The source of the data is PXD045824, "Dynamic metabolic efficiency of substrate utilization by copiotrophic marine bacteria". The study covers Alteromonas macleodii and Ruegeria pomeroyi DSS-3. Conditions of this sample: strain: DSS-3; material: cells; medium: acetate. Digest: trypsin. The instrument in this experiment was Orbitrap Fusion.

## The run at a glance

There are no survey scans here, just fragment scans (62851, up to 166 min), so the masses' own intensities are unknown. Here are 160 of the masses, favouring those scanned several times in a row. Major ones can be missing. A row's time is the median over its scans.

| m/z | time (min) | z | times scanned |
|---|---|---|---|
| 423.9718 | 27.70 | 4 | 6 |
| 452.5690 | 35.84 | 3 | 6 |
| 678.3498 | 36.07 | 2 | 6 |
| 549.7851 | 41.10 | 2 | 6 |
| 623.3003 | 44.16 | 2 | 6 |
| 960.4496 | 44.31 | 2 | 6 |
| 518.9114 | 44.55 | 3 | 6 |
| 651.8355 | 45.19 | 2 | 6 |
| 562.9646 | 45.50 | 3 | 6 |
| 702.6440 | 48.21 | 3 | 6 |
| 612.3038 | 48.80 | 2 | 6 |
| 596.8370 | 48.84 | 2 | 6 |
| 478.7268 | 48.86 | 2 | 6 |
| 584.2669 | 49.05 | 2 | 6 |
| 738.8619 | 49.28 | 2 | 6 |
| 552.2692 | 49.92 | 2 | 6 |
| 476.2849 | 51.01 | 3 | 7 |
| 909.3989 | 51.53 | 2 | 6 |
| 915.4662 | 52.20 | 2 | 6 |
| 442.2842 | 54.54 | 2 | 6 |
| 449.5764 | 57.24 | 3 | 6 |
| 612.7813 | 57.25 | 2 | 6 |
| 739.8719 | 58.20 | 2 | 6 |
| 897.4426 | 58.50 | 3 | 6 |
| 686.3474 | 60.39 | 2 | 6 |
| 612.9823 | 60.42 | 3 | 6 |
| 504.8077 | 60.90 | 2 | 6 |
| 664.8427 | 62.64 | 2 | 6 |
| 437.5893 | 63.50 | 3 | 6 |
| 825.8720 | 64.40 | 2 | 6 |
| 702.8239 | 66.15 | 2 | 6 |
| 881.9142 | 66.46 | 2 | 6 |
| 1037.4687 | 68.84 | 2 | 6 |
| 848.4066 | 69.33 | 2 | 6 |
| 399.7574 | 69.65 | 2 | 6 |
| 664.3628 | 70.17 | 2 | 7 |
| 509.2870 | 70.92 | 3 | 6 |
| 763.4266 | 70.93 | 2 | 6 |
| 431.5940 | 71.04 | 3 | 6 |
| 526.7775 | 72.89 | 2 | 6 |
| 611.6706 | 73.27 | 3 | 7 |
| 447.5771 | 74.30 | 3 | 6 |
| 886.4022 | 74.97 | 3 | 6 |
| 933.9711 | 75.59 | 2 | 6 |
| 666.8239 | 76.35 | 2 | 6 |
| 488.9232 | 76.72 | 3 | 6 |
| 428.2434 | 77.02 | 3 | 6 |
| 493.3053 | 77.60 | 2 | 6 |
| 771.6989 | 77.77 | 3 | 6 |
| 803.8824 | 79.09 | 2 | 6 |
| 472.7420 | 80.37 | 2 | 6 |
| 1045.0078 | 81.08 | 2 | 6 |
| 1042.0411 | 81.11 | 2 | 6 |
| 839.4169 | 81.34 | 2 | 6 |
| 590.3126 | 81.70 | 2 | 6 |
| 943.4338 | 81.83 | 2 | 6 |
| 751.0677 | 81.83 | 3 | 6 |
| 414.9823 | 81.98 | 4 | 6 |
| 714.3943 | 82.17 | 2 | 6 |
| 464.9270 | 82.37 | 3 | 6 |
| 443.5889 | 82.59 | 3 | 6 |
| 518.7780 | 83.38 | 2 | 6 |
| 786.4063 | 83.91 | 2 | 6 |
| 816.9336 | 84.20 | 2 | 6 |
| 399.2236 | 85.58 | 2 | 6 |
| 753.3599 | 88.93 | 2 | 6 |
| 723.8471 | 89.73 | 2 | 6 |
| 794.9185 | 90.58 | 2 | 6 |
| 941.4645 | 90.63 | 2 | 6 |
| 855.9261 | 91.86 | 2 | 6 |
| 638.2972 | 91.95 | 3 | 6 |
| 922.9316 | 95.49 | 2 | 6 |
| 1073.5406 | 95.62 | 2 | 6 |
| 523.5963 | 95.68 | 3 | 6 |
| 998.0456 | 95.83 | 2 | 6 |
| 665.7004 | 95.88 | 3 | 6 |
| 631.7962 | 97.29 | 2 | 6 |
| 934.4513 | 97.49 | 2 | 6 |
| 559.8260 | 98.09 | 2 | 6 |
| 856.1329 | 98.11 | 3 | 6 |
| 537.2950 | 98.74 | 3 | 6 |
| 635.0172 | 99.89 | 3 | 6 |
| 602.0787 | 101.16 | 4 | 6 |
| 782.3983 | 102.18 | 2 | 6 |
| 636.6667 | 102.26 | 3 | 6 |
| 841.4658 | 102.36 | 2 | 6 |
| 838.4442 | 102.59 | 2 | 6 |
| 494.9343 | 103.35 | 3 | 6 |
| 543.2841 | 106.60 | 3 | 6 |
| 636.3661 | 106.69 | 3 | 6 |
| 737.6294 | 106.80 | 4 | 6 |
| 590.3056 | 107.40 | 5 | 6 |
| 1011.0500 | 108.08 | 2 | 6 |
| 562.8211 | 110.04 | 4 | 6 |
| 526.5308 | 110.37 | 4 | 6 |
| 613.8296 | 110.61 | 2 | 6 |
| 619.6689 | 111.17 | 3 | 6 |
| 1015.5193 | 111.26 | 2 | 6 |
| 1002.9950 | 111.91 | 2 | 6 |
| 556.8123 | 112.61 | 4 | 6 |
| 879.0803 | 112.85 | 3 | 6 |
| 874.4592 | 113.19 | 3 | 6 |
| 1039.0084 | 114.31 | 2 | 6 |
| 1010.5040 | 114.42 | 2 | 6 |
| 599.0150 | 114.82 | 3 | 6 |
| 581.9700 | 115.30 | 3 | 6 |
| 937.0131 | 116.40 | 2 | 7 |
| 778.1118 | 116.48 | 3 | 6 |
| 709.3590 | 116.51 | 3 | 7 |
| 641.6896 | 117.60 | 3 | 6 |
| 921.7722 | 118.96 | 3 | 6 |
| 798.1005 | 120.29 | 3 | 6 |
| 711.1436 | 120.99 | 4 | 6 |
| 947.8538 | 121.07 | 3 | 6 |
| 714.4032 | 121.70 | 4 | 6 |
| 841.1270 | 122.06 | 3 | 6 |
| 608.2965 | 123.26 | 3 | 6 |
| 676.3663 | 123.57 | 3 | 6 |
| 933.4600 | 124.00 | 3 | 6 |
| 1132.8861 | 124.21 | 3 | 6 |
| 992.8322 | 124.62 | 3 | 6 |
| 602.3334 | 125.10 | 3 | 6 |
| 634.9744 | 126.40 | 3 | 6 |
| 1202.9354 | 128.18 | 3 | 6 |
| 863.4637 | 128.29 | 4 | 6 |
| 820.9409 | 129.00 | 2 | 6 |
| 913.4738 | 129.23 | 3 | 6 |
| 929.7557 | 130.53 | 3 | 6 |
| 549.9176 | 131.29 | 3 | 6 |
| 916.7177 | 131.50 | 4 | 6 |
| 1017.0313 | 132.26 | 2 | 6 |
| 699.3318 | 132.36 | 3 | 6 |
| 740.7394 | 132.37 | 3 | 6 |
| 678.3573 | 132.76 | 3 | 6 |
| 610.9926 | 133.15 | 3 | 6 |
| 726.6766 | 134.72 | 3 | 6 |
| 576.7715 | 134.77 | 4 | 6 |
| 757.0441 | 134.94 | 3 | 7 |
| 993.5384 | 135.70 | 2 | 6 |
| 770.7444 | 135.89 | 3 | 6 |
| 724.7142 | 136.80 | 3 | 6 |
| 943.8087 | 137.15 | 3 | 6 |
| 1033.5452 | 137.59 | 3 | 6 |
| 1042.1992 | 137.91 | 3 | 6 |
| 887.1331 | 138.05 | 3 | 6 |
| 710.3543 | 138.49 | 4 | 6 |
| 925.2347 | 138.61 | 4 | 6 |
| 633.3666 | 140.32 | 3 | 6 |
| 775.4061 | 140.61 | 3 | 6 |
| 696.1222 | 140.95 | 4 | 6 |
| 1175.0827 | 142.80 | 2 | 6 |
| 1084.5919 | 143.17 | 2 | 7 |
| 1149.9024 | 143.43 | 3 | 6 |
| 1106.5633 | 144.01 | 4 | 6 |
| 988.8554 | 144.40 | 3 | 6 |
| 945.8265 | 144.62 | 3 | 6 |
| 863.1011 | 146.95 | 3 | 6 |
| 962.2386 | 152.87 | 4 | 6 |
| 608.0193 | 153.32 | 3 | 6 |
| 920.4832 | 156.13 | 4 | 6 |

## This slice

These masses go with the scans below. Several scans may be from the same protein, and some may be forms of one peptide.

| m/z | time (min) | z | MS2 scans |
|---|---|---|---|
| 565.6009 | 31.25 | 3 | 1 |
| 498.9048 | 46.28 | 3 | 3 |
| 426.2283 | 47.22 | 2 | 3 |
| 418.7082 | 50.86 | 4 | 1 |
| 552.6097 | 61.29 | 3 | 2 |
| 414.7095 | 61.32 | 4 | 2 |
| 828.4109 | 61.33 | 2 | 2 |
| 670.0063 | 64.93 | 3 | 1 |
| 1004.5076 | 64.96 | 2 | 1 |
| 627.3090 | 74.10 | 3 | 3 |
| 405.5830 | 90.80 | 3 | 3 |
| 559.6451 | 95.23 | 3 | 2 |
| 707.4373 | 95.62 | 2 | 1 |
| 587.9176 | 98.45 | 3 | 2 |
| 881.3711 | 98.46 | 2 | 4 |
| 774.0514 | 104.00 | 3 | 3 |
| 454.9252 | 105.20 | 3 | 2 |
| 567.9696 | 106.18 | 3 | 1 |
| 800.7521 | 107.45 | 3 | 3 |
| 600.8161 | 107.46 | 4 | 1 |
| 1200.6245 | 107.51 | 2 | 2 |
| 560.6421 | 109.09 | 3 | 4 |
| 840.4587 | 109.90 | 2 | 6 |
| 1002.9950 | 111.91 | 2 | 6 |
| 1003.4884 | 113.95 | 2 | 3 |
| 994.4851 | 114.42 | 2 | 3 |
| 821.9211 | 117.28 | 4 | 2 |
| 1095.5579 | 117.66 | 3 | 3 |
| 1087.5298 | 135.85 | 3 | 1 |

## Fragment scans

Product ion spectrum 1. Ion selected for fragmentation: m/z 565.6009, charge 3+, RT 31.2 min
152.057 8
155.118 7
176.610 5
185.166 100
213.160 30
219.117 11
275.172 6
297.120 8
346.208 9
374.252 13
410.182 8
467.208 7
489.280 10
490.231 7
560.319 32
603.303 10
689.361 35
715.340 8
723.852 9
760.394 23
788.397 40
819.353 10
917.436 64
Sequence: M(+15.99)VKDAEENAEADKAR picked at isotope +2 (0.99)
Protein: Chaperone protein DnaK (dnaK, Q5LWJ6)
Peak identities:
- y3, 374.252
- y4, 489.280
- y5, 560.319
- y6, 689.361
- y7, 760.394
- y13 2+, 723.852
- b4, 490.231
- b7, 819.353
- b7 2+, 410.182
- b8 2+, 467.208
- y13-NH3 2+, 715.340
- a2, 219.117

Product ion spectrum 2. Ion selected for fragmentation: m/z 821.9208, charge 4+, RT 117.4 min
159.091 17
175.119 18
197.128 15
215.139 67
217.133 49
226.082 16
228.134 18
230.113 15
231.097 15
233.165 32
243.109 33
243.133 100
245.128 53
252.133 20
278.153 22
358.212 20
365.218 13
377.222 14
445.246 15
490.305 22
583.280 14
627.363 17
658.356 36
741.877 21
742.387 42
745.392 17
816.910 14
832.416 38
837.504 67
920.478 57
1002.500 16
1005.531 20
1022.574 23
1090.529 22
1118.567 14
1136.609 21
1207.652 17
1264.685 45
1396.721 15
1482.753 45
Sequence: IELSSTTQTEINQPFISMGANGQPLHLVMK (0.90)
Protein: Chaperone protein DnaK (dnaK, Q5LWJ6)
Peak identities:
- y2, 278.153
- y3, 377.222
- y4, 490.305
- y5, 627.363
- y7, 837.504
- y9, 1022.574
- y10, 1136.609
- y11, 1207.652
- y12, 1264.685
- y14, 1482.753
- y14 2+, 741.877
- y17 2+, 920.478
- b2, 243.133
- b10, 1090.529
- a2, 215.139
- int(PF-CO), 217.133
- int(IN), 228.134
- int(TQ), 230.113
- int(TE), 231.097
- int(NQ), 243.109
- int(PF), 245.128
- int(PFI), 358.212
- int(PFIS), 445.246

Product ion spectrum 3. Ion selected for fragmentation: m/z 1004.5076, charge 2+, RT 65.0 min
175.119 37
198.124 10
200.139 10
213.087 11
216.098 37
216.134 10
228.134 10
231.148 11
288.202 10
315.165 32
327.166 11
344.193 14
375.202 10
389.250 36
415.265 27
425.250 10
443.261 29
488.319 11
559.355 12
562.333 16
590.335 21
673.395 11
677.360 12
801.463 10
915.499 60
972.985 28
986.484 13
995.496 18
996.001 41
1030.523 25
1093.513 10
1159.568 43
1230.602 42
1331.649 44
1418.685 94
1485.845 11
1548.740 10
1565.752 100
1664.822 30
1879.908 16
Sequence: KSQVFSTAEDNQNAVTIR (0.99)
Protein: Chaperone protein DnaK (dnaK, Q5LWJ6)
Peak identities:
- y1, 175.119
- y2, 288.202
- y3, 389.250
- y4, 488.319
- y5, 559.355
- y6, 673.395
- y7, 801.463
- y8, 915.499
- y9, 1030.523
- y10, 1159.568
- y11, 1230.602
- y12, 1331.649
- y13, 1418.685
- y14, 1565.752
- y15, 1664.822
- y17, 1879.908
- b2, 216.134
- b3, 344.193
- b4, 443.261
- b6, 677.360
- b10, 1093.513
- b2-H2O, 198.124
- b3-NH3, 327.166
- b4-H2O, 425.250
- a4, 415.265
- prec-H2O 2+, 995.496
- prec-NH3 2+, 996.001
- int(QV-CO), 200.139
- int(SQ), 216.098
- int(QV), 228.134
- int(SQV), 315.165
- int(QVF), 375.202

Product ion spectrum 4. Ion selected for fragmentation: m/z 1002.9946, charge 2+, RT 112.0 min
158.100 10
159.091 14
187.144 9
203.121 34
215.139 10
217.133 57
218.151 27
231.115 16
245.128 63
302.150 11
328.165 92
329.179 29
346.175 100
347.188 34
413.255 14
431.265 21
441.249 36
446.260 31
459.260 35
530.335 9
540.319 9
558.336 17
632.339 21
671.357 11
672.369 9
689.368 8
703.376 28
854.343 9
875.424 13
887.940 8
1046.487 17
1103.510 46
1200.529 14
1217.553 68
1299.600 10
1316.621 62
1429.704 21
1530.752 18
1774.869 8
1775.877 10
Sequence: MVPFTIVNGGNGDAWVEAK (0.99)
Protein: Chaperone protein DnaK (dnaK, Q5LWJ6)
Peak identities:
- y2, 218.151
- y3, 347.188
- y4, 446.260
- y5, 632.339
- y6, 703.376
- y8, 875.424
- y10, 1046.487
- y11, 1103.510
- y12, 1217.553
- y13, 1316.621
- y14, 1429.704
- y15, 1530.752
- y17, 1774.869
- y17 2+, 887.940
- b2, 231.115
- b3, 328.165
- b6, 689.368
- y3-H2O, 329.179
- y12-NH3, 1200.529
- y13-NH3, 1299.600
- b6-H2O, 671.357
- a2, 203.121
- int(TI-CO), 187.144
- int(TI), 215.139
- int(PF-CO), 217.133
- int(PF), 245.128
- int(PFT), 346.175
- int(PFTI), 459.260
- int(PFTIVN), 672.369
- W immonium, 159.091
- y17 isotope, 1775.877

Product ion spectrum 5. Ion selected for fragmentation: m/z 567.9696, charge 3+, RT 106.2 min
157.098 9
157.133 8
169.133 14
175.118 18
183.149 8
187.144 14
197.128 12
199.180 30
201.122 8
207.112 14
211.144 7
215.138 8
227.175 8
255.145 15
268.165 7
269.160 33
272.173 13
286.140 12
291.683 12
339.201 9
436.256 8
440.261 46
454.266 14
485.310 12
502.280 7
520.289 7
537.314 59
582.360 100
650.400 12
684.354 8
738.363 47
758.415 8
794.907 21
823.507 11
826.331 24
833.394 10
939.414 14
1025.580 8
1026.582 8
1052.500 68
Sequence: ILGQFNLEDIPPAPR with a sodium ion in place of a proton (+21.982 Da) (unlocalised) (0.90)
Protein: Chaperone protein DnaK (dnaK, Q5LWJ6)
Peak identities:
- y1, 175.118
- y2, 272.173
- y4, 440.261
- y5, 537.314
- y5 2+, 269.160
- y6, 650.400
- y13 2+, 738.363
- y14 2+, 794.907
- b2, 227.175
- b9, 1052.500
- y2-NH3, 255.145
- y5-NH3, 520.289
- a2, 199.180
- int(IP-CO), 183.149
- int(IP), 211.144

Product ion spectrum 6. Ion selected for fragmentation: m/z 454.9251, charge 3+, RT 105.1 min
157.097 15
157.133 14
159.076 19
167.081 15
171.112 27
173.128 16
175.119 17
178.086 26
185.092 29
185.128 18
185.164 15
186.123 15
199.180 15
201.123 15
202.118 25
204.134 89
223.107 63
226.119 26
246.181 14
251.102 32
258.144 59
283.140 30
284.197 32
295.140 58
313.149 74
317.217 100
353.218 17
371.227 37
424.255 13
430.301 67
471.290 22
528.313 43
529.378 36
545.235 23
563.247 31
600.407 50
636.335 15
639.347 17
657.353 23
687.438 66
Sequence: YSPSQISAVILGK (0.99)
Protein: Chaperone protein DnaK (dnaK, Q5LWJ6)
Peak identities:
- y2, 204.134
- y3, 317.217
- y4, 430.301
- y6, 600.407
- y7, 687.438
- b2, 251.102
- b5, 563.247
- y2-H2O, 186.123
- b5-H2O, 545.235
- a2, 223.107
- int(SP-CO), 157.097
- int(SA), 159.076
- int(SP-H2O), 167.081
- int(AV), 171.112
- int(IS-CO), 173.128
- int(SP), 185.092
- int(IS), 201.123
- int(SAV), 258.144
- int(AVI), 284.197
- int(PSQ-H2O), 295.140
- int(PSQ), 313.149
- int(ISAV), 371.227

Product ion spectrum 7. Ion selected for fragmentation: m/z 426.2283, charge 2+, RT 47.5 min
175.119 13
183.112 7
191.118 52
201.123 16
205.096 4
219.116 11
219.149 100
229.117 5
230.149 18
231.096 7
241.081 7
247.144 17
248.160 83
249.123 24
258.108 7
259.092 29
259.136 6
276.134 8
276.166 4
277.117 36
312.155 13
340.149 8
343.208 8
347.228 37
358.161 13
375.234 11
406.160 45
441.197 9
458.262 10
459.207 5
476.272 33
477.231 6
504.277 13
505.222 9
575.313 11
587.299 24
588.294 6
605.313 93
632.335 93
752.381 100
Sequence: VFEEVTK (0.99)
Protein: Chaperone protein DnaK (dnaK, Q5LWJ6)
Peak identities:
- y2, 248.160
- y3, 347.228
- y4, 476.272
- y5, 605.313
- y6, 752.381
- b2, 247.144
- y2-H2O, 230.149
- y4-H2O, 458.262
- y5-H2O, 587.299
- a2, 219.149
- int(VT-H2O), 183.112
- int(VT), 201.123
- int(EV), 229.117
- int(EE-CO), 231.096
- int(EE-H2O), 241.081
- int(FE-CO), 249.123
- int(EE), 259.092
- int(FE), 277.117
- int(EEV-H2O), 340.149
- int(EEV), 358.161
- int(FEE), 406.160
- int(EEVT), 459.207

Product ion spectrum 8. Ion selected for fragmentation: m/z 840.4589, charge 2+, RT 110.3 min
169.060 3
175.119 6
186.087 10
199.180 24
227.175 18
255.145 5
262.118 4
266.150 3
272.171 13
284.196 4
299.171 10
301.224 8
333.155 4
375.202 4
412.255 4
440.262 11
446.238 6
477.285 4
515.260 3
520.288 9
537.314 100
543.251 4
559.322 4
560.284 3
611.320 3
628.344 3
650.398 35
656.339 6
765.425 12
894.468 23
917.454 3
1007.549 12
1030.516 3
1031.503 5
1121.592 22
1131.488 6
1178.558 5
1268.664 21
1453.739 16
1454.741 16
Against scan 5, this peptide measures about 21.98 Da lighter. Shared peaks include scan 5's b2, y1, y2, y4, y5 and y6. Moved by the same mass: that scan's b9 to 1030.516.
Sequence: ILGQFNLEDIPPAPR (0.99)
Protein: Chaperone protein DnaK (dnaK, Q5LWJ6)
Peak identities:
- y1, 175.119
- y2, 272.171
- y4, 440.262
- y5, 537.314
- y6, 650.398
- y7, 765.425
- y8, 894.468
- y9, 1007.549
- y10, 1121.592
- y11, 1268.664
- y13, 1453.739
- b2, 227.175
- b3, 284.196
- b4, 412.255
- b5, 559.322
- b9, 1030.516
- y2-NH3, 255.145
- y5-NH3, 520.288
- b6-NH3, 656.339
- a2, 199.180
- int(GQ), 186.087
- int(FN), 262.118
- int(PPA), 266.150
- int(LGQ), 299.171
- int(GQF), 333.155
- int(FNL), 375.202
- int(LGQF), 446.238
- y13 isotope, 1454.741

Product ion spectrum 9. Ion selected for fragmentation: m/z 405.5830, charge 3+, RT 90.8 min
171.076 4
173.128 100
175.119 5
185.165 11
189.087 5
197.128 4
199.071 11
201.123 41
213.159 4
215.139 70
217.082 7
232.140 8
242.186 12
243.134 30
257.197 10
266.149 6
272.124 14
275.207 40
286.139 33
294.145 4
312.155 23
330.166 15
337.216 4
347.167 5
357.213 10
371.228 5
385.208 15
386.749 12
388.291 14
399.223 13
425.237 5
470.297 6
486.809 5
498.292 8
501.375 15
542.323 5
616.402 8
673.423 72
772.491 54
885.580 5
Sequence: LESLVGDLIKK (0.99)
Protein: Chaperone protein DnaK (dnaK, Q5LWJ6)
Peak identities:
- y2, 275.207
- y3, 388.291
- y4, 501.375
- y5, 616.402
- y6, 673.423
- y6 2+, 337.216
- y7, 772.491
- y7 2+, 386.749
- y8, 885.580
- y9 2+, 486.809
- b2, 243.134
- b3, 330.166
- b5, 542.323
- y2-H2O, 257.197
- b3-H2O, 312.155
- b4-H2O, 425.237
- a2, 215.139
- int(SL-CO), 173.128
- int(LV-CO), 185.165
- int(ES-CO), 189.087
- int(ES-H2O), 199.071
- int(SL), 201.123
- int(LV), 213.159
- int(ES), 217.082
- int(IK), 242.186
- int(VGD), 272.124
- int(GDL), 286.139
- int(SLVG), 357.213
- int(LVGD), 385.208
- int(GDLI), 399.223
- int(DLIK), 470.297

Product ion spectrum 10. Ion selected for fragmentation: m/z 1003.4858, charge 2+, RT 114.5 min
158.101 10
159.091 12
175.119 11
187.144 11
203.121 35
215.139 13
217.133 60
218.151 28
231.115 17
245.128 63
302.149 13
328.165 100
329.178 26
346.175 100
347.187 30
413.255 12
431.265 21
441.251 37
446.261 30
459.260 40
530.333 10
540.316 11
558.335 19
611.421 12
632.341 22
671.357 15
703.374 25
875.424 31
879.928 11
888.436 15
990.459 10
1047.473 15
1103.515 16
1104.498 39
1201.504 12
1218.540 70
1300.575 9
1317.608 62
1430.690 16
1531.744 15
Relative to scan 4, the neutral mass is about 0.98 Da heavier. Shared peaks include that scan's b2, b3, y2, y3, y4, y5, y6 and y8. Moved by the same mass: scan 4's y10 to 1047.473, y11 to 1104.498, y12 to 1218.540, y13 to 1317.608, y14 to 1430.690.
Sequence: MVPFTIVNGGN(+0.98)GDAWVEAK (0.98)
Protein: Chaperone protein DnaK (dnaK, Q5LWJ6)
Peak identities:
- y2, 218.151
- y3, 347.187
- y4, 446.261
- y5, 632.341
- y6, 703.374
- y8, 875.424
- y9, 990.459
- y10, 1047.473
- y11, 1104.498
- y12, 1218.540
- y13, 1317.608
- y14, 1430.690
- y15, 1531.744
- y17 2+, 888.436
- b2, 231.115
- b3, 328.165
- y3-H2O, 329.178
- y12-NH3, 1201.504
- y13-NH3, 1300.575
- y17-NH3 2+, 879.928
- b6-H2O, 671.357
- a2, 203.121
- int(TI-CO), 187.144
- int(TI), 215.139
- int(PF-CO), 217.133
- int(PF), 245.128
- int(PFT), 346.175
- int(PFTI), 459.260
- W immonium, 159.091

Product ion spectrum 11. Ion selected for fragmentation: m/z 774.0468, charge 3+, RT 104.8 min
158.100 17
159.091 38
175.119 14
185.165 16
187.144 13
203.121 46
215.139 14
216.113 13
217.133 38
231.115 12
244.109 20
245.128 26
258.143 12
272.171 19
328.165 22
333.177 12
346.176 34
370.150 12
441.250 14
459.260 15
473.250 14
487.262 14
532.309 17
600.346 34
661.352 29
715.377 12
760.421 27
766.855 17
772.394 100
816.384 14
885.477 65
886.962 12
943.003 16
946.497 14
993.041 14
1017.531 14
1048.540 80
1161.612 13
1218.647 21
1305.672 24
Sequence: MVPFTIVN(+0.98)GGNGDAWVEAKGEK (0.50); MVPFTIVNGGN(+0.98)GDAWVEAKGEK (0.35)
The fragments leave the site open.
Protein: Chaperone protein DnaK (dnaK, Q5LWJ6)
Peak identities (best match):
- y3, 333.177
- y5, 532.309
- y6, 661.352
- y7, 760.421
- y8, 946.497
- y9, 1017.531
- y15 2+, 766.855
- y16 2+, 816.384
- b2, 231.115
- b3, 328.165
- y2-H2O, 258.143
- a2, 203.121
- int(PFT), 346.176
- int(PFTI), 459.260
- W immonium, 159.091

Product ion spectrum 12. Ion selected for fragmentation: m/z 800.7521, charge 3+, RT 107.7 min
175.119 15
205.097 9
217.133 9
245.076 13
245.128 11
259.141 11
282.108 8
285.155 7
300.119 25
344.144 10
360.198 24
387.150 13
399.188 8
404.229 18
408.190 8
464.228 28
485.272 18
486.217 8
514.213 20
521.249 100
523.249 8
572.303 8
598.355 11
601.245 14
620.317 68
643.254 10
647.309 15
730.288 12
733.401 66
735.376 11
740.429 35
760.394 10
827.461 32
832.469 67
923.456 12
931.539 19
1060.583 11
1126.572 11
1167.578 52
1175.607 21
Sequence: AALKDAGISPSDVDEVVLVGGMTR (0.99)
Protein: Chaperone protein DnaK (dnaK, Q5LWJ6)
Peak identities:
- y1, 175.119
- y4, 464.228
- y5, 521.249
- y6, 620.317
- y7, 733.401
- y8, 832.469
- y9, 931.539
- y10, 1060.583
- y11, 1175.607
- b8, 740.429
- b9, 827.461
- b12, 1126.572
- y2-NH3, 259.141
- int(DE), 245.076
- int(PSD-H2O), 282.108
- int(PSD), 300.119
- int(VDE), 344.144
- int(SPSD), 387.150
- int(PSDV), 399.188
- int(PSDVD), 514.213
- int(PSDVDE), 643.254
Further peaks fit a co-eluting peptide: GVFGAPFYITADGQR (2+, m/z 799.90): y3 360.198, y6 647.309, y7 760.394, y8 923.456, y10 1167.578

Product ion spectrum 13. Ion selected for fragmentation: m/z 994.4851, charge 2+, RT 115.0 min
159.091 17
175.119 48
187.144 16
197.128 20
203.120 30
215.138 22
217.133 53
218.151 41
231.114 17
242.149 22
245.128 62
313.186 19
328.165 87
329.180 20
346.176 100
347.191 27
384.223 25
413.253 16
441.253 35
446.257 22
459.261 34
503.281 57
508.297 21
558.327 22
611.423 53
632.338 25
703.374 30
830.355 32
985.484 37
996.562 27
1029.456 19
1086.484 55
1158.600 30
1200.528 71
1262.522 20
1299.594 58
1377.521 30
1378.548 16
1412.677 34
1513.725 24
Against scan 4, this peptide measures about 17.02 Da lighter. The peaks in common include scan 4's b2, b3, y2, y3, y4, y5 and y6. Shifted by that mass: scan 4's y10 to 1029.456, y11 to 1086.484, y12 to 1200.528, y13 to 1299.594, y14 to 1412.677.
Sequence: MVPFTIVNGGN(-17.03)GDAWVEAK (0.70)
Protein: Chaperone protein DnaK (dnaK, Q5LWJ6), if the peptide is right
Peak identities:
- y2, 218.151
- y3, 347.191
- y4, 446.257
- y5, 632.338
- y6, 703.374
- y10, 1029.456
- y11, 1086.484
- y12, 1200.528
- y13, 1299.594
- y14, 1412.677
- y15, 1513.725
- b2, 231.114
- b3, 328.165
- y3-H2O, 329.180
- a2, 203.120
- prec-H2O 2+, 985.484
- int(TI-CO), 187.144
- int(VP), 197.128
- int(TI), 215.138
- int(PF-CO), 217.133
- int(PF), 245.128
- int(PFT), 346.176
- int(IVNG), 384.223
- int(PFTI), 459.261
- int(PFTIV), 558.327
- W immonium, 159.091

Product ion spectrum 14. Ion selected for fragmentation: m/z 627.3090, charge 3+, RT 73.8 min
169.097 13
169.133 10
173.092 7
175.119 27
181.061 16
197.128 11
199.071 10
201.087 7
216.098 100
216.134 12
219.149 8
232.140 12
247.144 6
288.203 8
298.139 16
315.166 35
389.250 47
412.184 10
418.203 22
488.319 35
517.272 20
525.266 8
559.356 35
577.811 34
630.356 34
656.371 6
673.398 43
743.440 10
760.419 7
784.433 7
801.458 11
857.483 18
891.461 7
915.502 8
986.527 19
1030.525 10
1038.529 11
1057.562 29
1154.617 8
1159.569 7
Relative to scan 3, the neutral mass is about 128.10 Da lighter. Shared peaks include that scan's y3, y4, y5, y6, y7, y8, y9 and y10. Moved by the same mass: scan 3's b3 to 216.098 (b2 here), b4 to 315.166 (b3 here).
Sequence: SQVFSTAEDNQNAVTIR (0.99)
Protein: Chaperone protein DnaK (dnaK, Q5LWJ6)
Peak identities:
- y1, 175.119
- y2, 288.203
- y3, 389.250
- y4, 488.319
- y5, 559.356
- y6, 673.398
- y7, 801.458
- y8, 915.502
- y9, 1030.525
- y10, 1159.569
- b2, 216.098
- b3, 315.166
- y6-NH3, 656.371
- y7-NH3, 784.433
- b2-NH3, 199.071
- b3-NH3, 298.139
- int(TA), 173.092
- int(AE), 201.087
- int(VF-CO), 219.149
- int(VF), 247.144
Further peaks fit a co-eluting peptide: VPAENILVGEGR (2+, m/z 627.35): b2 197.128, y2 232.140, y4 418.203, y5 517.272, y6 630.356, y7 743.440, y8 857.483, y9 986.527, y10 1057.562, y11 1154.617

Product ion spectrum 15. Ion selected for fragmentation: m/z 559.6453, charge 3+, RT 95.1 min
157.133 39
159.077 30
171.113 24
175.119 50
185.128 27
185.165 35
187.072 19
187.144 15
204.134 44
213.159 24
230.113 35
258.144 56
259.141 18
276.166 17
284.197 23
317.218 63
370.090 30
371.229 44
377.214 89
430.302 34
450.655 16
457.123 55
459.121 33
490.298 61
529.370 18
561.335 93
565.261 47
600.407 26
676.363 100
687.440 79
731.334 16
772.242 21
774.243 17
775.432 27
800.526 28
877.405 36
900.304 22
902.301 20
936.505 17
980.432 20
Compared with scan 6, this peptide measures about 314.16 Da heavier. The peaks in common include that scan's y2, y3, y4, y6 and y7. Shifted by that mass: scan 6's b2 to 565.261 (b5 here), b5 to 877.405 (b8 here).
Sequence: GEKYSPSQISAVILGK (0.99)
Protein: Chaperone protein DnaK (dnaK, Q5LWJ6)
Peak identities:
- y2, 204.134
- y3, 317.218
- y4, 430.302
- y5, 529.370
- y6, 600.407
- y7, 687.440
- y8, 800.526
- b2, 187.072
- b5, 565.261
- b8, 877.405
- b7-H2O, 731.334
- a2, 159.077
- int(SAV), 258.144
- int(AVI), 284.197
- int(ISAV), 371.229

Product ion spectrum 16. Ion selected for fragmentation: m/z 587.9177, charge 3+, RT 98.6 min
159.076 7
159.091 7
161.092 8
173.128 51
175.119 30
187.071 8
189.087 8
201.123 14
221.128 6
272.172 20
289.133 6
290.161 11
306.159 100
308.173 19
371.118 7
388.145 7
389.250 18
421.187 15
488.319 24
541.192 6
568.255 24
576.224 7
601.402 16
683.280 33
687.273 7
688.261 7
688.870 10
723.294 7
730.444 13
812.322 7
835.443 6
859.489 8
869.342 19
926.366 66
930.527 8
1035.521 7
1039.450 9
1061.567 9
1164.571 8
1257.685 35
Sequence: STNGDTFLGGEDFDMR (0.99)
Protein: Chaperone protein DnaK (dnaK, Q5LWJ6)
Peak identities:
- y1, 175.119
- y2, 306.159
- y3, 421.187
- y4, 568.255
- y5, 683.280
- y6, 812.322
- y7, 869.342
- y8, 926.366
- y9, 1039.450
- b2, 189.087
- b6, 576.224
- b7, 723.294
- y2-NH3, 289.133
- a2, 161.092
- int(GE-CO), 159.076
- int(GE), 187.071
- int(TNGD), 388.145

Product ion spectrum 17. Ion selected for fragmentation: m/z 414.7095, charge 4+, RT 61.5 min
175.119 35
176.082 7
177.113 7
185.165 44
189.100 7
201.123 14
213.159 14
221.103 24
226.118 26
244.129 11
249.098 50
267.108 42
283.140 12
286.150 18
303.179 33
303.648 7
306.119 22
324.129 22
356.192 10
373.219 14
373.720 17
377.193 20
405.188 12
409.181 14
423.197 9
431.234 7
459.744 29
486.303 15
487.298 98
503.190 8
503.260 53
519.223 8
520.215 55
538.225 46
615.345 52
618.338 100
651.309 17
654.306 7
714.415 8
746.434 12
Sequence: EHGVDLSGDKMALQR (0.99)
Protein: Chaperone protein DnaK (dnaK, Q5LWJ6)
Peak identities:
- y1, 175.119
- y2, 303.179
- y4, 487.298
- y5, 618.338
- y6, 746.434
- y6 2+, 373.720
- y7 2+, 431.234
- y8 2+, 459.744
- y9 2+, 503.260
- b2, 267.108
- b3, 324.129
- b4, 423.197
- b5, 538.225
- b6, 651.309
- y2-NH3, 286.150
- b2-H2O, 249.098
- b3-H2O, 306.119
- b4-H2O, 405.188
- b5-H2O, 520.215
- int(LS), 201.123
- int(DK), 244.129
- int(HGVD), 409.181

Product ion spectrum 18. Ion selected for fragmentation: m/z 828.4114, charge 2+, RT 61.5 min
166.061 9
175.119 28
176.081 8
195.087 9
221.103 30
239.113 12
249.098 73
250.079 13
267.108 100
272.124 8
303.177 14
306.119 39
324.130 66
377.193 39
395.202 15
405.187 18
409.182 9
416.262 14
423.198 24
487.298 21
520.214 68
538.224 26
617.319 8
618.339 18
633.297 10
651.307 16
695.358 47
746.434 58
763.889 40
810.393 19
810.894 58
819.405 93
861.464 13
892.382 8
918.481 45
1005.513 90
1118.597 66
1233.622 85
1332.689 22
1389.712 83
Same neutral mass as scan 17, in a different charge state and at about the same time. Recurring here: that scan's b4, b5, b6, y1, y2, y4, y5 and y6.
Sequence: EHGVDLSGDKMALQR (0.99)
Protein: Chaperone protein DnaK (dnaK, Q5LWJ6)
Peak identities:
- y1, 175.119
- y2, 303.177
- y3, 416.262
- y4, 487.298
- y5, 618.339
- y6, 746.434
- y7, 861.464
- y8, 918.481
- y9, 1005.513
- y10, 1118.597
- y11, 1233.622
- y11 2+, 617.319
- y12, 1332.689
- y13, 1389.712
- y13 2+, 695.358
- y14 2+, 763.889
- b2, 267.108
- b3, 324.130
- b4, 423.198
- b5, 538.224
- b6, 651.307
- b2-H2O, 249.098
- b3-H2O, 306.119
- b4-H2O, 405.187
- b5-H2O, 520.214
- b6-H2O, 633.297
- b9-H2O, 892.382
- a2, 239.113
- a4, 395.202
- prec-H2O 2+, 819.405
- int(HG), 195.087
- int(GVD), 272.124
- int(HGVD), 409.182

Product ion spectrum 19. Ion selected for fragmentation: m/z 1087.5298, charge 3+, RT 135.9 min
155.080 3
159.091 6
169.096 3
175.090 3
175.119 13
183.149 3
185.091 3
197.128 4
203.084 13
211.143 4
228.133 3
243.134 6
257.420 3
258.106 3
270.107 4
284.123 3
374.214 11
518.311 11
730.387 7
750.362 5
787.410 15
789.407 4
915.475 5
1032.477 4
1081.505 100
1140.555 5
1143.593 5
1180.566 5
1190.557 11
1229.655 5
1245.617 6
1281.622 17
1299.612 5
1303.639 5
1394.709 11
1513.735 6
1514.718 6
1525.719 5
Sequence: MKETAESYLGEEVTQAVITVPAYFNDAQR (0.90)
Protein: Chaperone protein DnaK (dnaK, Q5LWJ6)
Peak identities:
- y1, 175.119
- y3, 374.214
- y9, 1081.505
- y10, 1180.566
- y11, 1281.622
- y12, 1394.709
- int(PA), 169.096
- int(VP), 197.128

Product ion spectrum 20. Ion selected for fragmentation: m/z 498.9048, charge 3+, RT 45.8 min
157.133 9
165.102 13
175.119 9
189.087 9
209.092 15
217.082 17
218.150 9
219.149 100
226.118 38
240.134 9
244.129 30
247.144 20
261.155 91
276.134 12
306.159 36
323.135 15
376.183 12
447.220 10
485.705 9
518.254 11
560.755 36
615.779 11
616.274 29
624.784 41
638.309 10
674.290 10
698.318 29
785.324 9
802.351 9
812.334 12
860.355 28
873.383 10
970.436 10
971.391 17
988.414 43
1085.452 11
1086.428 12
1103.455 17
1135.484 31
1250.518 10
Sequence: VFQGEREMAADNK (0.99)
Protein: Chaperone protein DnaK (dnaK, Q5LWJ6)
Peak identities:
- y2, 261.155
- y3, 376.183
- y4, 447.220
- y5, 518.254
- y10 2+, 560.755
- y11 2+, 624.784
- y12 2+, 698.318
- b2, 247.144
- y2-NH3, 244.129
- y11-H2O 2+, 615.779
- y11-NH3 2+, 616.274
- a2, 219.149
- int(FQ), 276.134

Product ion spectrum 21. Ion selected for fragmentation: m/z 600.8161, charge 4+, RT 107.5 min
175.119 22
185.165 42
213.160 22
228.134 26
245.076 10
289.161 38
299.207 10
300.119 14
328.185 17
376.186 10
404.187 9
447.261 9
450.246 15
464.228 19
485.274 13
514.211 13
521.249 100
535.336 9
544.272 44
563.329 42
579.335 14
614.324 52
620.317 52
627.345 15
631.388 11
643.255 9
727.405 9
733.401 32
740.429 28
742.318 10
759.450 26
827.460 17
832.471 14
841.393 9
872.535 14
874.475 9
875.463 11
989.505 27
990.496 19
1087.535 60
Same neutral mass as scan 12, at another charge and at about the same time. The peaks in common include scan 12's b8, b9, y1, y4, y5, y6, y7 and y8.
Sequence: AALKDAGISPSDVDEVVLVGGMTR (0.90)
Protein: Chaperone protein DnaK (dnaK, Q5LWJ6)
Peak identities:
- y1, 175.119
- y4, 464.228
- y5, 521.249
- y6, 620.317
- y7, 733.401
- y8, 832.471
- b7, 627.345
- b8, 740.429
- b9, 827.460
- int(PSD), 300.119
- int(EVV), 328.185
- int(PSDVD), 514.211
- int(PSDVDE), 643.255

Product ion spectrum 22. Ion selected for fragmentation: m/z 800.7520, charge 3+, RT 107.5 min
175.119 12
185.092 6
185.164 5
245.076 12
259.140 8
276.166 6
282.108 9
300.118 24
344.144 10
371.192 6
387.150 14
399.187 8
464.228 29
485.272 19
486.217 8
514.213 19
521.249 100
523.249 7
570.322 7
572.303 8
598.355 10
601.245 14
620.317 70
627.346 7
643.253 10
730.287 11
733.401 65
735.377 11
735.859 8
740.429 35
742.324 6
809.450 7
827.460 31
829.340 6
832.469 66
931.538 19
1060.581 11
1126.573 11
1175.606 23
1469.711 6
The same precursor as scan 12 and at about the same time. Recurring here: that scan's y4, y5, y6, y7, y8, y9, y10 and y11.
Sequence: AALKDAGISPSDVDEVVLVGGMTR (0.99)
Protein: Chaperone protein DnaK (dnaK, Q5LWJ6)
Peak identities:
- y1, 175.119
- y2, 276.166
- y4, 464.228
- y5, 521.249
- y6, 620.317
- y7, 733.401
- y8, 832.469
- y9, 931.538
- y10, 1060.581
- y11, 1175.606
- b6, 570.322
- b7, 627.346
- b8, 740.429
- b9, 827.460
- b12, 1126.573
- b15, 1469.711
- y2-NH3, 259.140
- b9-H2O, 809.450
- int(SP), 185.092
- int(DE), 245.076
- int(PSD-H2O), 282.108
- int(PSD), 300.118
- int(VDE), 344.144
- int(SPSD), 387.150
- int(PSDV), 399.187
- int(PSDVD), 514.213
- int(PSDVDE), 643.253

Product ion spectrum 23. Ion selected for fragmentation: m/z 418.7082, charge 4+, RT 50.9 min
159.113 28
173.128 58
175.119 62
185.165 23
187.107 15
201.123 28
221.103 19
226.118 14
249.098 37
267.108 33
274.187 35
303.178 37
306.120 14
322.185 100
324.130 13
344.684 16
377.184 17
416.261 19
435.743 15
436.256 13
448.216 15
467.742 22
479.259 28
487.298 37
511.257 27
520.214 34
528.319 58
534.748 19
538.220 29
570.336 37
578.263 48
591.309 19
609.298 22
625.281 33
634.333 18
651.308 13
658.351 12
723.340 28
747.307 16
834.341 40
Against scan 17, the neutral mass is about 15.99 Da heavier. The peaks in common include scan 17's b2, b3, b5, b6, y1, y2 and y4. Moved by the same mass, divided by the ion's charge: scan 17's y5 to 634.333, y8 2+ to 467.742, y9 2+ to 511.257.
Sequence: EHGVDLSGDKM(+15.99)ALQR (0.99)
Protein: Chaperone protein DnaK (dnaK, Q5LWJ6)
Peak identities:
- y1, 175.119
- y2, 303.178
- y3, 416.261
- y4, 487.298
- y5, 634.333
- y8 2+, 467.742
- y9 2+, 511.257
- b2, 267.108
- b3, 324.130
- b5, 538.220
- b6, 651.308
- y5-CH4SO, 570.336
- y8-CH4SO 2+, 435.743
- y9-CH4SO 2+, 479.259
- b2-H2O, 249.098
- b3-H2O, 306.120
- b5-H2O, 520.214

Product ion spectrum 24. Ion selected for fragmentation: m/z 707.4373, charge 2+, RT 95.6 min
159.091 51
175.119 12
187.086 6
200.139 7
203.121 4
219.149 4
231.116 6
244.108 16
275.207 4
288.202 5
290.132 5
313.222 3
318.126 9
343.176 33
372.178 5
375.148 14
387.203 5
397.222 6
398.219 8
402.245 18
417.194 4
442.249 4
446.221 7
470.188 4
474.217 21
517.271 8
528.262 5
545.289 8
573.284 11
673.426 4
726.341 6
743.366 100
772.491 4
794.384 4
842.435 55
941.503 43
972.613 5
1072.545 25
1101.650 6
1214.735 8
Relative to scan 9, this peptide measures about 199.13 Da heavier. Shared peaks include scan 9's y2, y6 and y7.
Sequence: AKLESLVGDLIKK (0.90)
Protein: Chaperone protein DnaK (dnaK, Q5LWJ6)
Peak identities:
- y2, 275.207
- y6, 673.426
- y7, 772.491
- y9, 972.613
- y10, 1101.650
- y11, 1214.735
- b2, 200.139
- b3, 313.222
Further peaks fit a co-eluting peptide: VGWMVVPEDQVR (2+, m/z 707.86): y1 175.119, b3 343.176, y3 402.245, b4 474.217, y4 517.271, b5 573.284, y6 743.366, y7 842.435, y8 941.503, y9 1072.545

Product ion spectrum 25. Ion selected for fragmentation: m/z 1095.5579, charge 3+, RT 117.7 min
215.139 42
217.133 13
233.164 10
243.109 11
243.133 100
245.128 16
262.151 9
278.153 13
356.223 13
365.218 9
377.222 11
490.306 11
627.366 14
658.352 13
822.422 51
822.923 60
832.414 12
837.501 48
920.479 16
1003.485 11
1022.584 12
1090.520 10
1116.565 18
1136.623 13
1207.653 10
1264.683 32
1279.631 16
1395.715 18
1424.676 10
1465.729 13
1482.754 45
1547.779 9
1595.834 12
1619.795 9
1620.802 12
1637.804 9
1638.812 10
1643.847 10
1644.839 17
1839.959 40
Same neutral mass as scan 2, at another charge and at about the same time. The peaks in common include scan 2's y5, y7, y9, y10, y11, y12, y14 and y17 2+.
Sequence: IELSSTTQTEINQPFISMGANGQPLHLVMK (0.99)
Protein: Chaperone protein DnaK (dnaK, Q5LWJ6)
Peak identities:
- y2, 278.153
- y3, 377.222
- y4, 490.306
- y5, 627.366
- y7, 837.501
- y9, 1022.584
- y10, 1136.623
- y11, 1207.653
- y12, 1264.683
- y13, 1395.715
- y14, 1482.754
- y15, 1595.834
- y17, 1839.959
- y17 2+, 920.479
- b2, 243.133
- b3, 356.223
- b10, 1090.520
- y14-NH3, 1465.729
- a2, 215.139
- int(PF-CO), 217.133
- int(NQ), 243.109
- int(PF), 245.128

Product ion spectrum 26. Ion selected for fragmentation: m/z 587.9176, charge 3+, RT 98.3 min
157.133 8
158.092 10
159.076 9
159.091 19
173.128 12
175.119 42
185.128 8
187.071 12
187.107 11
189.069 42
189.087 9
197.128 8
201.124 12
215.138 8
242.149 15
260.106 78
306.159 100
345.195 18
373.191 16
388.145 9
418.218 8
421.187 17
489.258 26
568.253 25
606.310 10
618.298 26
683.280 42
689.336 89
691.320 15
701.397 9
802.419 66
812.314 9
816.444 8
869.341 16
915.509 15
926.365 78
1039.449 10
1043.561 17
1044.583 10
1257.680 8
Same precursor as scan 16 and at about the same time. Shared peaks include scan 16's y1, y2, y3, y4, y5, y7, y8 and y9.
Sequence: STNGDTFLGGEDFDMR (0.99)
Protein: Chaperone protein DnaK (dnaK, Q5LWJ6)
Peak identities:
- y1, 175.119
- y2, 306.159
- y3, 421.187
- y4, 568.253
- y5, 683.280
- y7, 869.341
- y8, 926.365
- y9, 1039.449
- b2, 189.087
- y1-NH3, 158.092
- int(TNGD), 388.145
Further peaks fit a co-eluting peptide: MGALLAEAGWR (2+, m/z 587.80): b2 189.069, b3 260.106, b4 373.191, y3 418.218, y4 489.258, y5 618.298, y6 689.336, y7 802.419, y8 915.509, y10 1043.561

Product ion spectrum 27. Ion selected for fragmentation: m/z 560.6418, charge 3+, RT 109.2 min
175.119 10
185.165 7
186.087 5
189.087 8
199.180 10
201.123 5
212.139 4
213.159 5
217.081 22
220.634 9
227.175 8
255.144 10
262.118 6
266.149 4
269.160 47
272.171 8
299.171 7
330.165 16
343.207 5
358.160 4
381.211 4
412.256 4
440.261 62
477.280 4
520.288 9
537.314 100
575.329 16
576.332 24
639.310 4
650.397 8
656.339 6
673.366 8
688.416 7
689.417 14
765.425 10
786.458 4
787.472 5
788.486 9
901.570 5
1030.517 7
The same neutral mass as scan 8, at another charge. The peaks in common include scan 8's b4, b9, y1, y2, y4, y5, y6 and y7.
Sequence: ILGQFNLEDIPPAPR (0.99)
Protein: Chaperone protein DnaK (dnaK, Q5LWJ6)
Peak identities:
- y1, 175.119
- y2, 272.171
- y3, 343.207
- y4, 440.261
- y4 2+, 220.634
- y5, 537.314
- y5 2+, 269.160
- y6, 650.397
- y7, 765.425
- b2, 227.175
- b4, 412.256
- b6, 673.366
- b9, 1030.517
- y2-NH3, 255.144
- y5-NH3, 520.288
- b6-NH3, 656.339
- a2, 199.180
- int(GQ), 186.087
- int(FN), 262.118
- int(PPA), 266.149
- int(LGQ), 299.171
- int(LED), 358.160

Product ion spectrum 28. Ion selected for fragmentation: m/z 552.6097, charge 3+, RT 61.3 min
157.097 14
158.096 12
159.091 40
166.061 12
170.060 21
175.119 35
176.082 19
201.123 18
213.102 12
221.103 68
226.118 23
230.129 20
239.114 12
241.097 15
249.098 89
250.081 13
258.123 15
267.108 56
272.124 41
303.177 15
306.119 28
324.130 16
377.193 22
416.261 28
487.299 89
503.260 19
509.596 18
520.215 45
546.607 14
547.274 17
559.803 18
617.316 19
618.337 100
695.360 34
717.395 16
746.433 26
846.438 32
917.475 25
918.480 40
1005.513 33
Same neutral mass as scan 18, at another charge and at about the same time. Recurring here: that scan's y3, y4, y5, y6, y8, y9, y11 2+ and y13 2+.
Sequence: EHGVDLSGDKMALQR (0.99)
Protein: Chaperone protein DnaK (dnaK, Q5LWJ6)
Peak identities:
- y1, 175.119
- y2, 303.177
- y3, 416.261
- y4, 487.299
- y5, 618.337
- y6, 746.433
- y8, 918.480
- y9, 1005.513
- y9 2+, 503.260
- y10 2+, 559.803
- y11 2+, 617.316
- y13 2+, 695.360
- y14 3+, 509.596
- b2, 267.108
- b3, 324.130
- b2-H2O, 249.098
- b3-H2O, 306.119
- b5-H2O, 520.215
- a2, 239.114
- prec-H2O 3+, 546.607
- int(GV), 157.097
- int(LS), 201.123
- int(GVD), 272.124

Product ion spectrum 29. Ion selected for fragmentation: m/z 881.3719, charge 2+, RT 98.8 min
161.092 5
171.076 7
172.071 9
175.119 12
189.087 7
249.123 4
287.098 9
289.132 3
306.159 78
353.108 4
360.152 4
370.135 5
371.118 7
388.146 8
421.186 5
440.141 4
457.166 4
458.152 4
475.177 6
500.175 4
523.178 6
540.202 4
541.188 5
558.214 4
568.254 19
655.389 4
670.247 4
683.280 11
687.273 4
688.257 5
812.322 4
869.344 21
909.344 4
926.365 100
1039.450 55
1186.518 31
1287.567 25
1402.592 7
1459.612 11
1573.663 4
Same neutral mass as scan 26, in a different charge state. Recurring here: that scan's y1, y2, y3, y4, y5, y7, y8 and y9.
Sequence: STNGDTFLGGEDFDMR (0.99)
Protein: Chaperone protein DnaK (dnaK, Q5LWJ6)
Peak identities:
- y1, 175.119
- y2, 306.159
- y3, 421.186
- y4, 568.254
- y5, 683.280
- y6, 812.322
- y7, 869.344
- y8, 926.365
- y9, 1039.450
- y10, 1186.518
- y11, 1287.567
- y12, 1402.592
- y13, 1459.612
- y14, 1573.663
- b2, 189.087
- b4, 360.152
- b5, 475.177
- y2-NH3, 289.132
- y8-NH3, 909.344
- b2-H2O, 171.076
- b5-H2O, 457.166
- b5-NH3, 458.152
- b6-H2O, 558.214
- a2, 161.092
- int(NG), 172.071
- int(TF), 249.123
- int(NGD), 287.098
- int(TNGD), 388.146

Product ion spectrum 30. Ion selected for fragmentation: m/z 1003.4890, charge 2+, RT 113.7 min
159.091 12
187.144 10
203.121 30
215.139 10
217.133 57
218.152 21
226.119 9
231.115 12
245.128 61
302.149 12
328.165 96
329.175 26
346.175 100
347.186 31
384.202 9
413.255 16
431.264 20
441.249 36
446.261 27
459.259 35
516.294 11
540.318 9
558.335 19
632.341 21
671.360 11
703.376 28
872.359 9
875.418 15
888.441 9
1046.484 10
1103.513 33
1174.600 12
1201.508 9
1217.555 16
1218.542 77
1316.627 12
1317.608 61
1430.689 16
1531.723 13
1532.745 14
The same precursor as scan 10. A modification may sit on another residue here, which would move the fragments between the two sites. Shared peaks include scan 10's y5, y6, y8, y12, y13, y14, y15 and y17 2+.
Sequence: MVPFTIVN(+0.98)GGNGDAWVEAK (0.98)
Protein: Chaperone protein DnaK (dnaK, Q5LWJ6)
Peak identities:
- y2, 218.152
- y3, 347.186
- y4, 446.261
- y5, 632.341
- y6, 703.376
- y8, 875.418
- y10, 1046.484
- y11, 1103.513
- y12, 1218.542
- y13, 1317.608
- y14, 1430.689
- y15, 1531.723
- y17 2+, 888.441
- b2, 231.115
- b3, 328.165
- y12-NH3, 1201.508
- b6-H2O, 671.360
- a2, 203.121
- int(TI-CO), 187.144
- int(TI), 215.139
- int(PF-CO), 217.133
- int(PF), 245.128
- int(PFT), 346.175
- int(PFTI), 459.259
- W immonium, 159.091

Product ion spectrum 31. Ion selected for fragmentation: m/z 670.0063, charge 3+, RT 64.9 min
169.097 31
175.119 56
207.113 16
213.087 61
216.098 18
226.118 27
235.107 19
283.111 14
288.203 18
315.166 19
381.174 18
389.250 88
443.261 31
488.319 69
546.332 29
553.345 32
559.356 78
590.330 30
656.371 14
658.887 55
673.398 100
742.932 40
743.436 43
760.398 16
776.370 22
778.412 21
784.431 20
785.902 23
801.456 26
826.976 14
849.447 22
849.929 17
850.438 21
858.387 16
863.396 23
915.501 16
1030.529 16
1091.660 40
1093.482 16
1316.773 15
Same neutral mass as scan 3, at another charge and at about the same time. Shared peaks include scan 3's y2, y3, y4, y5, y6, y7, y8 and y9.
Sequence: KSQVFSTAEDNQNAVTIR (0.99)
Protein: Chaperone protein DnaK (dnaK, Q5LWJ6)
Peak identities:
- y1, 175.119
- y2, 288.203
- y3, 389.250
- y4, 488.319
- y5, 559.356
- y6, 673.398
- y7, 801.456
- y8, 915.501
- y9, 1030.529
- b4, 443.261
- b5, 590.330
- b7, 778.412
- b8, 849.447
- y6-NH3, 656.371
- y7-NH3, 784.431
- b7-H2O, 760.398
- int(FS-CO), 207.113
- int(SQ), 216.098
- int(FS), 235.107
- int(SQV), 315.166

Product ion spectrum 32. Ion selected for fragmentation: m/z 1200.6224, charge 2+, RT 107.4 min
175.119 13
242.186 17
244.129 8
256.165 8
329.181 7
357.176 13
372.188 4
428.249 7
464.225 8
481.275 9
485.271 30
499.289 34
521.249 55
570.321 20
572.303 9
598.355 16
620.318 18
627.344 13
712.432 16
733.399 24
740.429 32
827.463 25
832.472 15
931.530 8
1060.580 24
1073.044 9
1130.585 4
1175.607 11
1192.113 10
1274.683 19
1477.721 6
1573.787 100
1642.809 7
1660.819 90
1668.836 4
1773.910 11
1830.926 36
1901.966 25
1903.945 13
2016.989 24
The same neutral mass as scan 22, in a different charge state and at about the same time. Recurring here: scan 22's y4, y5, y6, y7, y8, y9, y10 and y11.
Sequence: AALKDAGISPSDVDEVVLVGGMTR (0.99)
Protein: Chaperone protein DnaK (dnaK, Q5LWJ6)
Peak identities:
- y1, 175.119
- y4, 464.225
- y5, 521.249
- y6, 620.318
- y7, 733.399
- y8, 832.472
- y9, 931.530
- y10, 1060.580
- y11, 1175.607
- y12, 1274.683
- y15, 1573.787
- y16, 1660.819
- y17, 1773.910
- y18, 1830.926
- y19, 1901.966
- y20, 2016.989
- y21 2+, 1073.044
- b3, 256.165
- b5, 499.289
- b6, 570.321
- b7, 627.344
- b8, 740.429
- b9, 827.463
- y16-H2O, 1642.809
- b5-H2O, 481.275
- a8, 712.432
- prec-NH3 2+, 1192.113
- int(LK), 242.186
- int(KD), 244.129
- int(AGIS), 329.181
- int(DAGI), 357.176
- int(KDAG), 372.188
- int(ALKD), 428.249

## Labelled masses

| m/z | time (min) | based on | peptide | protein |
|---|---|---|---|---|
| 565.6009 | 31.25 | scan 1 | M(+15.99)VKDAEENAEADKAR picked at isotope +2 | dnaK |
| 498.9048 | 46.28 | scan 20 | VFQGEREMAADNK | dnaK |
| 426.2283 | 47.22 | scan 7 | VFEEVTK | dnaK |
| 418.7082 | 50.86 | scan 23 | EHGVDLSGDKM(+15.99)ALQR | dnaK |
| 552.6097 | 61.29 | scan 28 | EHGVDLSGDKMALQR | dnaK |
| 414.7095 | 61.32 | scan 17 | EHGVDLSGDKMALQR | dnaK |
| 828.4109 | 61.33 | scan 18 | EHGVDLSGDKMALQR | dnaK |
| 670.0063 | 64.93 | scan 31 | KSQVFSTAEDNQNAVTIR | dnaK |
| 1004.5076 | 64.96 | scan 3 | KSQVFSTAEDNQNAVTIR | dnaK |
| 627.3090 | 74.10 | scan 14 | SQVFSTAEDNQNAVTIR | dnaK |
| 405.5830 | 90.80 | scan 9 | LESLVGDLIKK | dnaK |
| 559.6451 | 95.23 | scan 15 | GEKYSPSQISAVILGK | dnaK |
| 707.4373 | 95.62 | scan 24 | AKLESLVGDLIKK | dnaK |
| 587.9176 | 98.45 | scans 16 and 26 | STNGDTFLGGEDFDMR | dnaK |
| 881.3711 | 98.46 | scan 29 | STNGDTFLGGEDFDMR | dnaK |
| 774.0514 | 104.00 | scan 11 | MVPFTIVN(+0.98)GGNGDAWVEAKGEK (site uncertain) | dnaK |
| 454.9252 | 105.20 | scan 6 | YSPSQISAVILGK | dnaK |
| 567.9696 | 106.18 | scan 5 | ILGQFNLEDIPPAPR with a sodium ion in place of a proton (+21.982 Da) (unlocalised) | dnaK |
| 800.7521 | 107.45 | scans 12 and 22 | AALKDAGISPSDVDEVVLVGGMTR | dnaK |
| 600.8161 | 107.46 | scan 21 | AALKDAGISPSDVDEVVLVGGMTR | dnaK |
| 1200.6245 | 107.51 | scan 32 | AALKDAGISPSDVDEVVLVGGMTR | dnaK |
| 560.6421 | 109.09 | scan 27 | ILGQFNLEDIPPAPR | dnaK |
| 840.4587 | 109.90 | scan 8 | ILGQFNLEDIPPAPR | dnaK |
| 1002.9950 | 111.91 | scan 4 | MVPFTIVNGGNGDAWVEAK | dnaK |
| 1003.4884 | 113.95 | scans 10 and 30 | MVPFTIVNGGN(+0.98)GDAWVEAK | dnaK |
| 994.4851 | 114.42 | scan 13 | MVPFTIVNGGN(-17.03)GDAWVEAK (uncertain) | dnaK, if the peptide is right |
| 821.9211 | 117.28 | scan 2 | IELSSTTQTEINQPFISMGANGQPLHLVMK | dnaK |
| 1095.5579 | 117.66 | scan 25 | IELSSTTQTEINQPFISMGANGQPLHLVMK | dnaK |
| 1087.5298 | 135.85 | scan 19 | MKETAESYLGEEVTQAVITVPAYFNDAQR | dnaK |

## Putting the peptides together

- Scans 1, 2, 3, 4, 5, 6, 7, 8, 9, 10, 11, 12, 14, 15, 16, 17, 18, 19, 20, 21, 22, 23, 24, 25, 26, 27, 28, 29, 30, 31 and 32: 17 peptides of Chaperone protein DnaK (dnaK, Q5LWJ6). These scans cover residues 87-150, 214-229, 241-255, 265-294, 298-310, 317-340, 344-350, 417-462 and 510-524 of its 637 residues. Scan 13 may belong here too.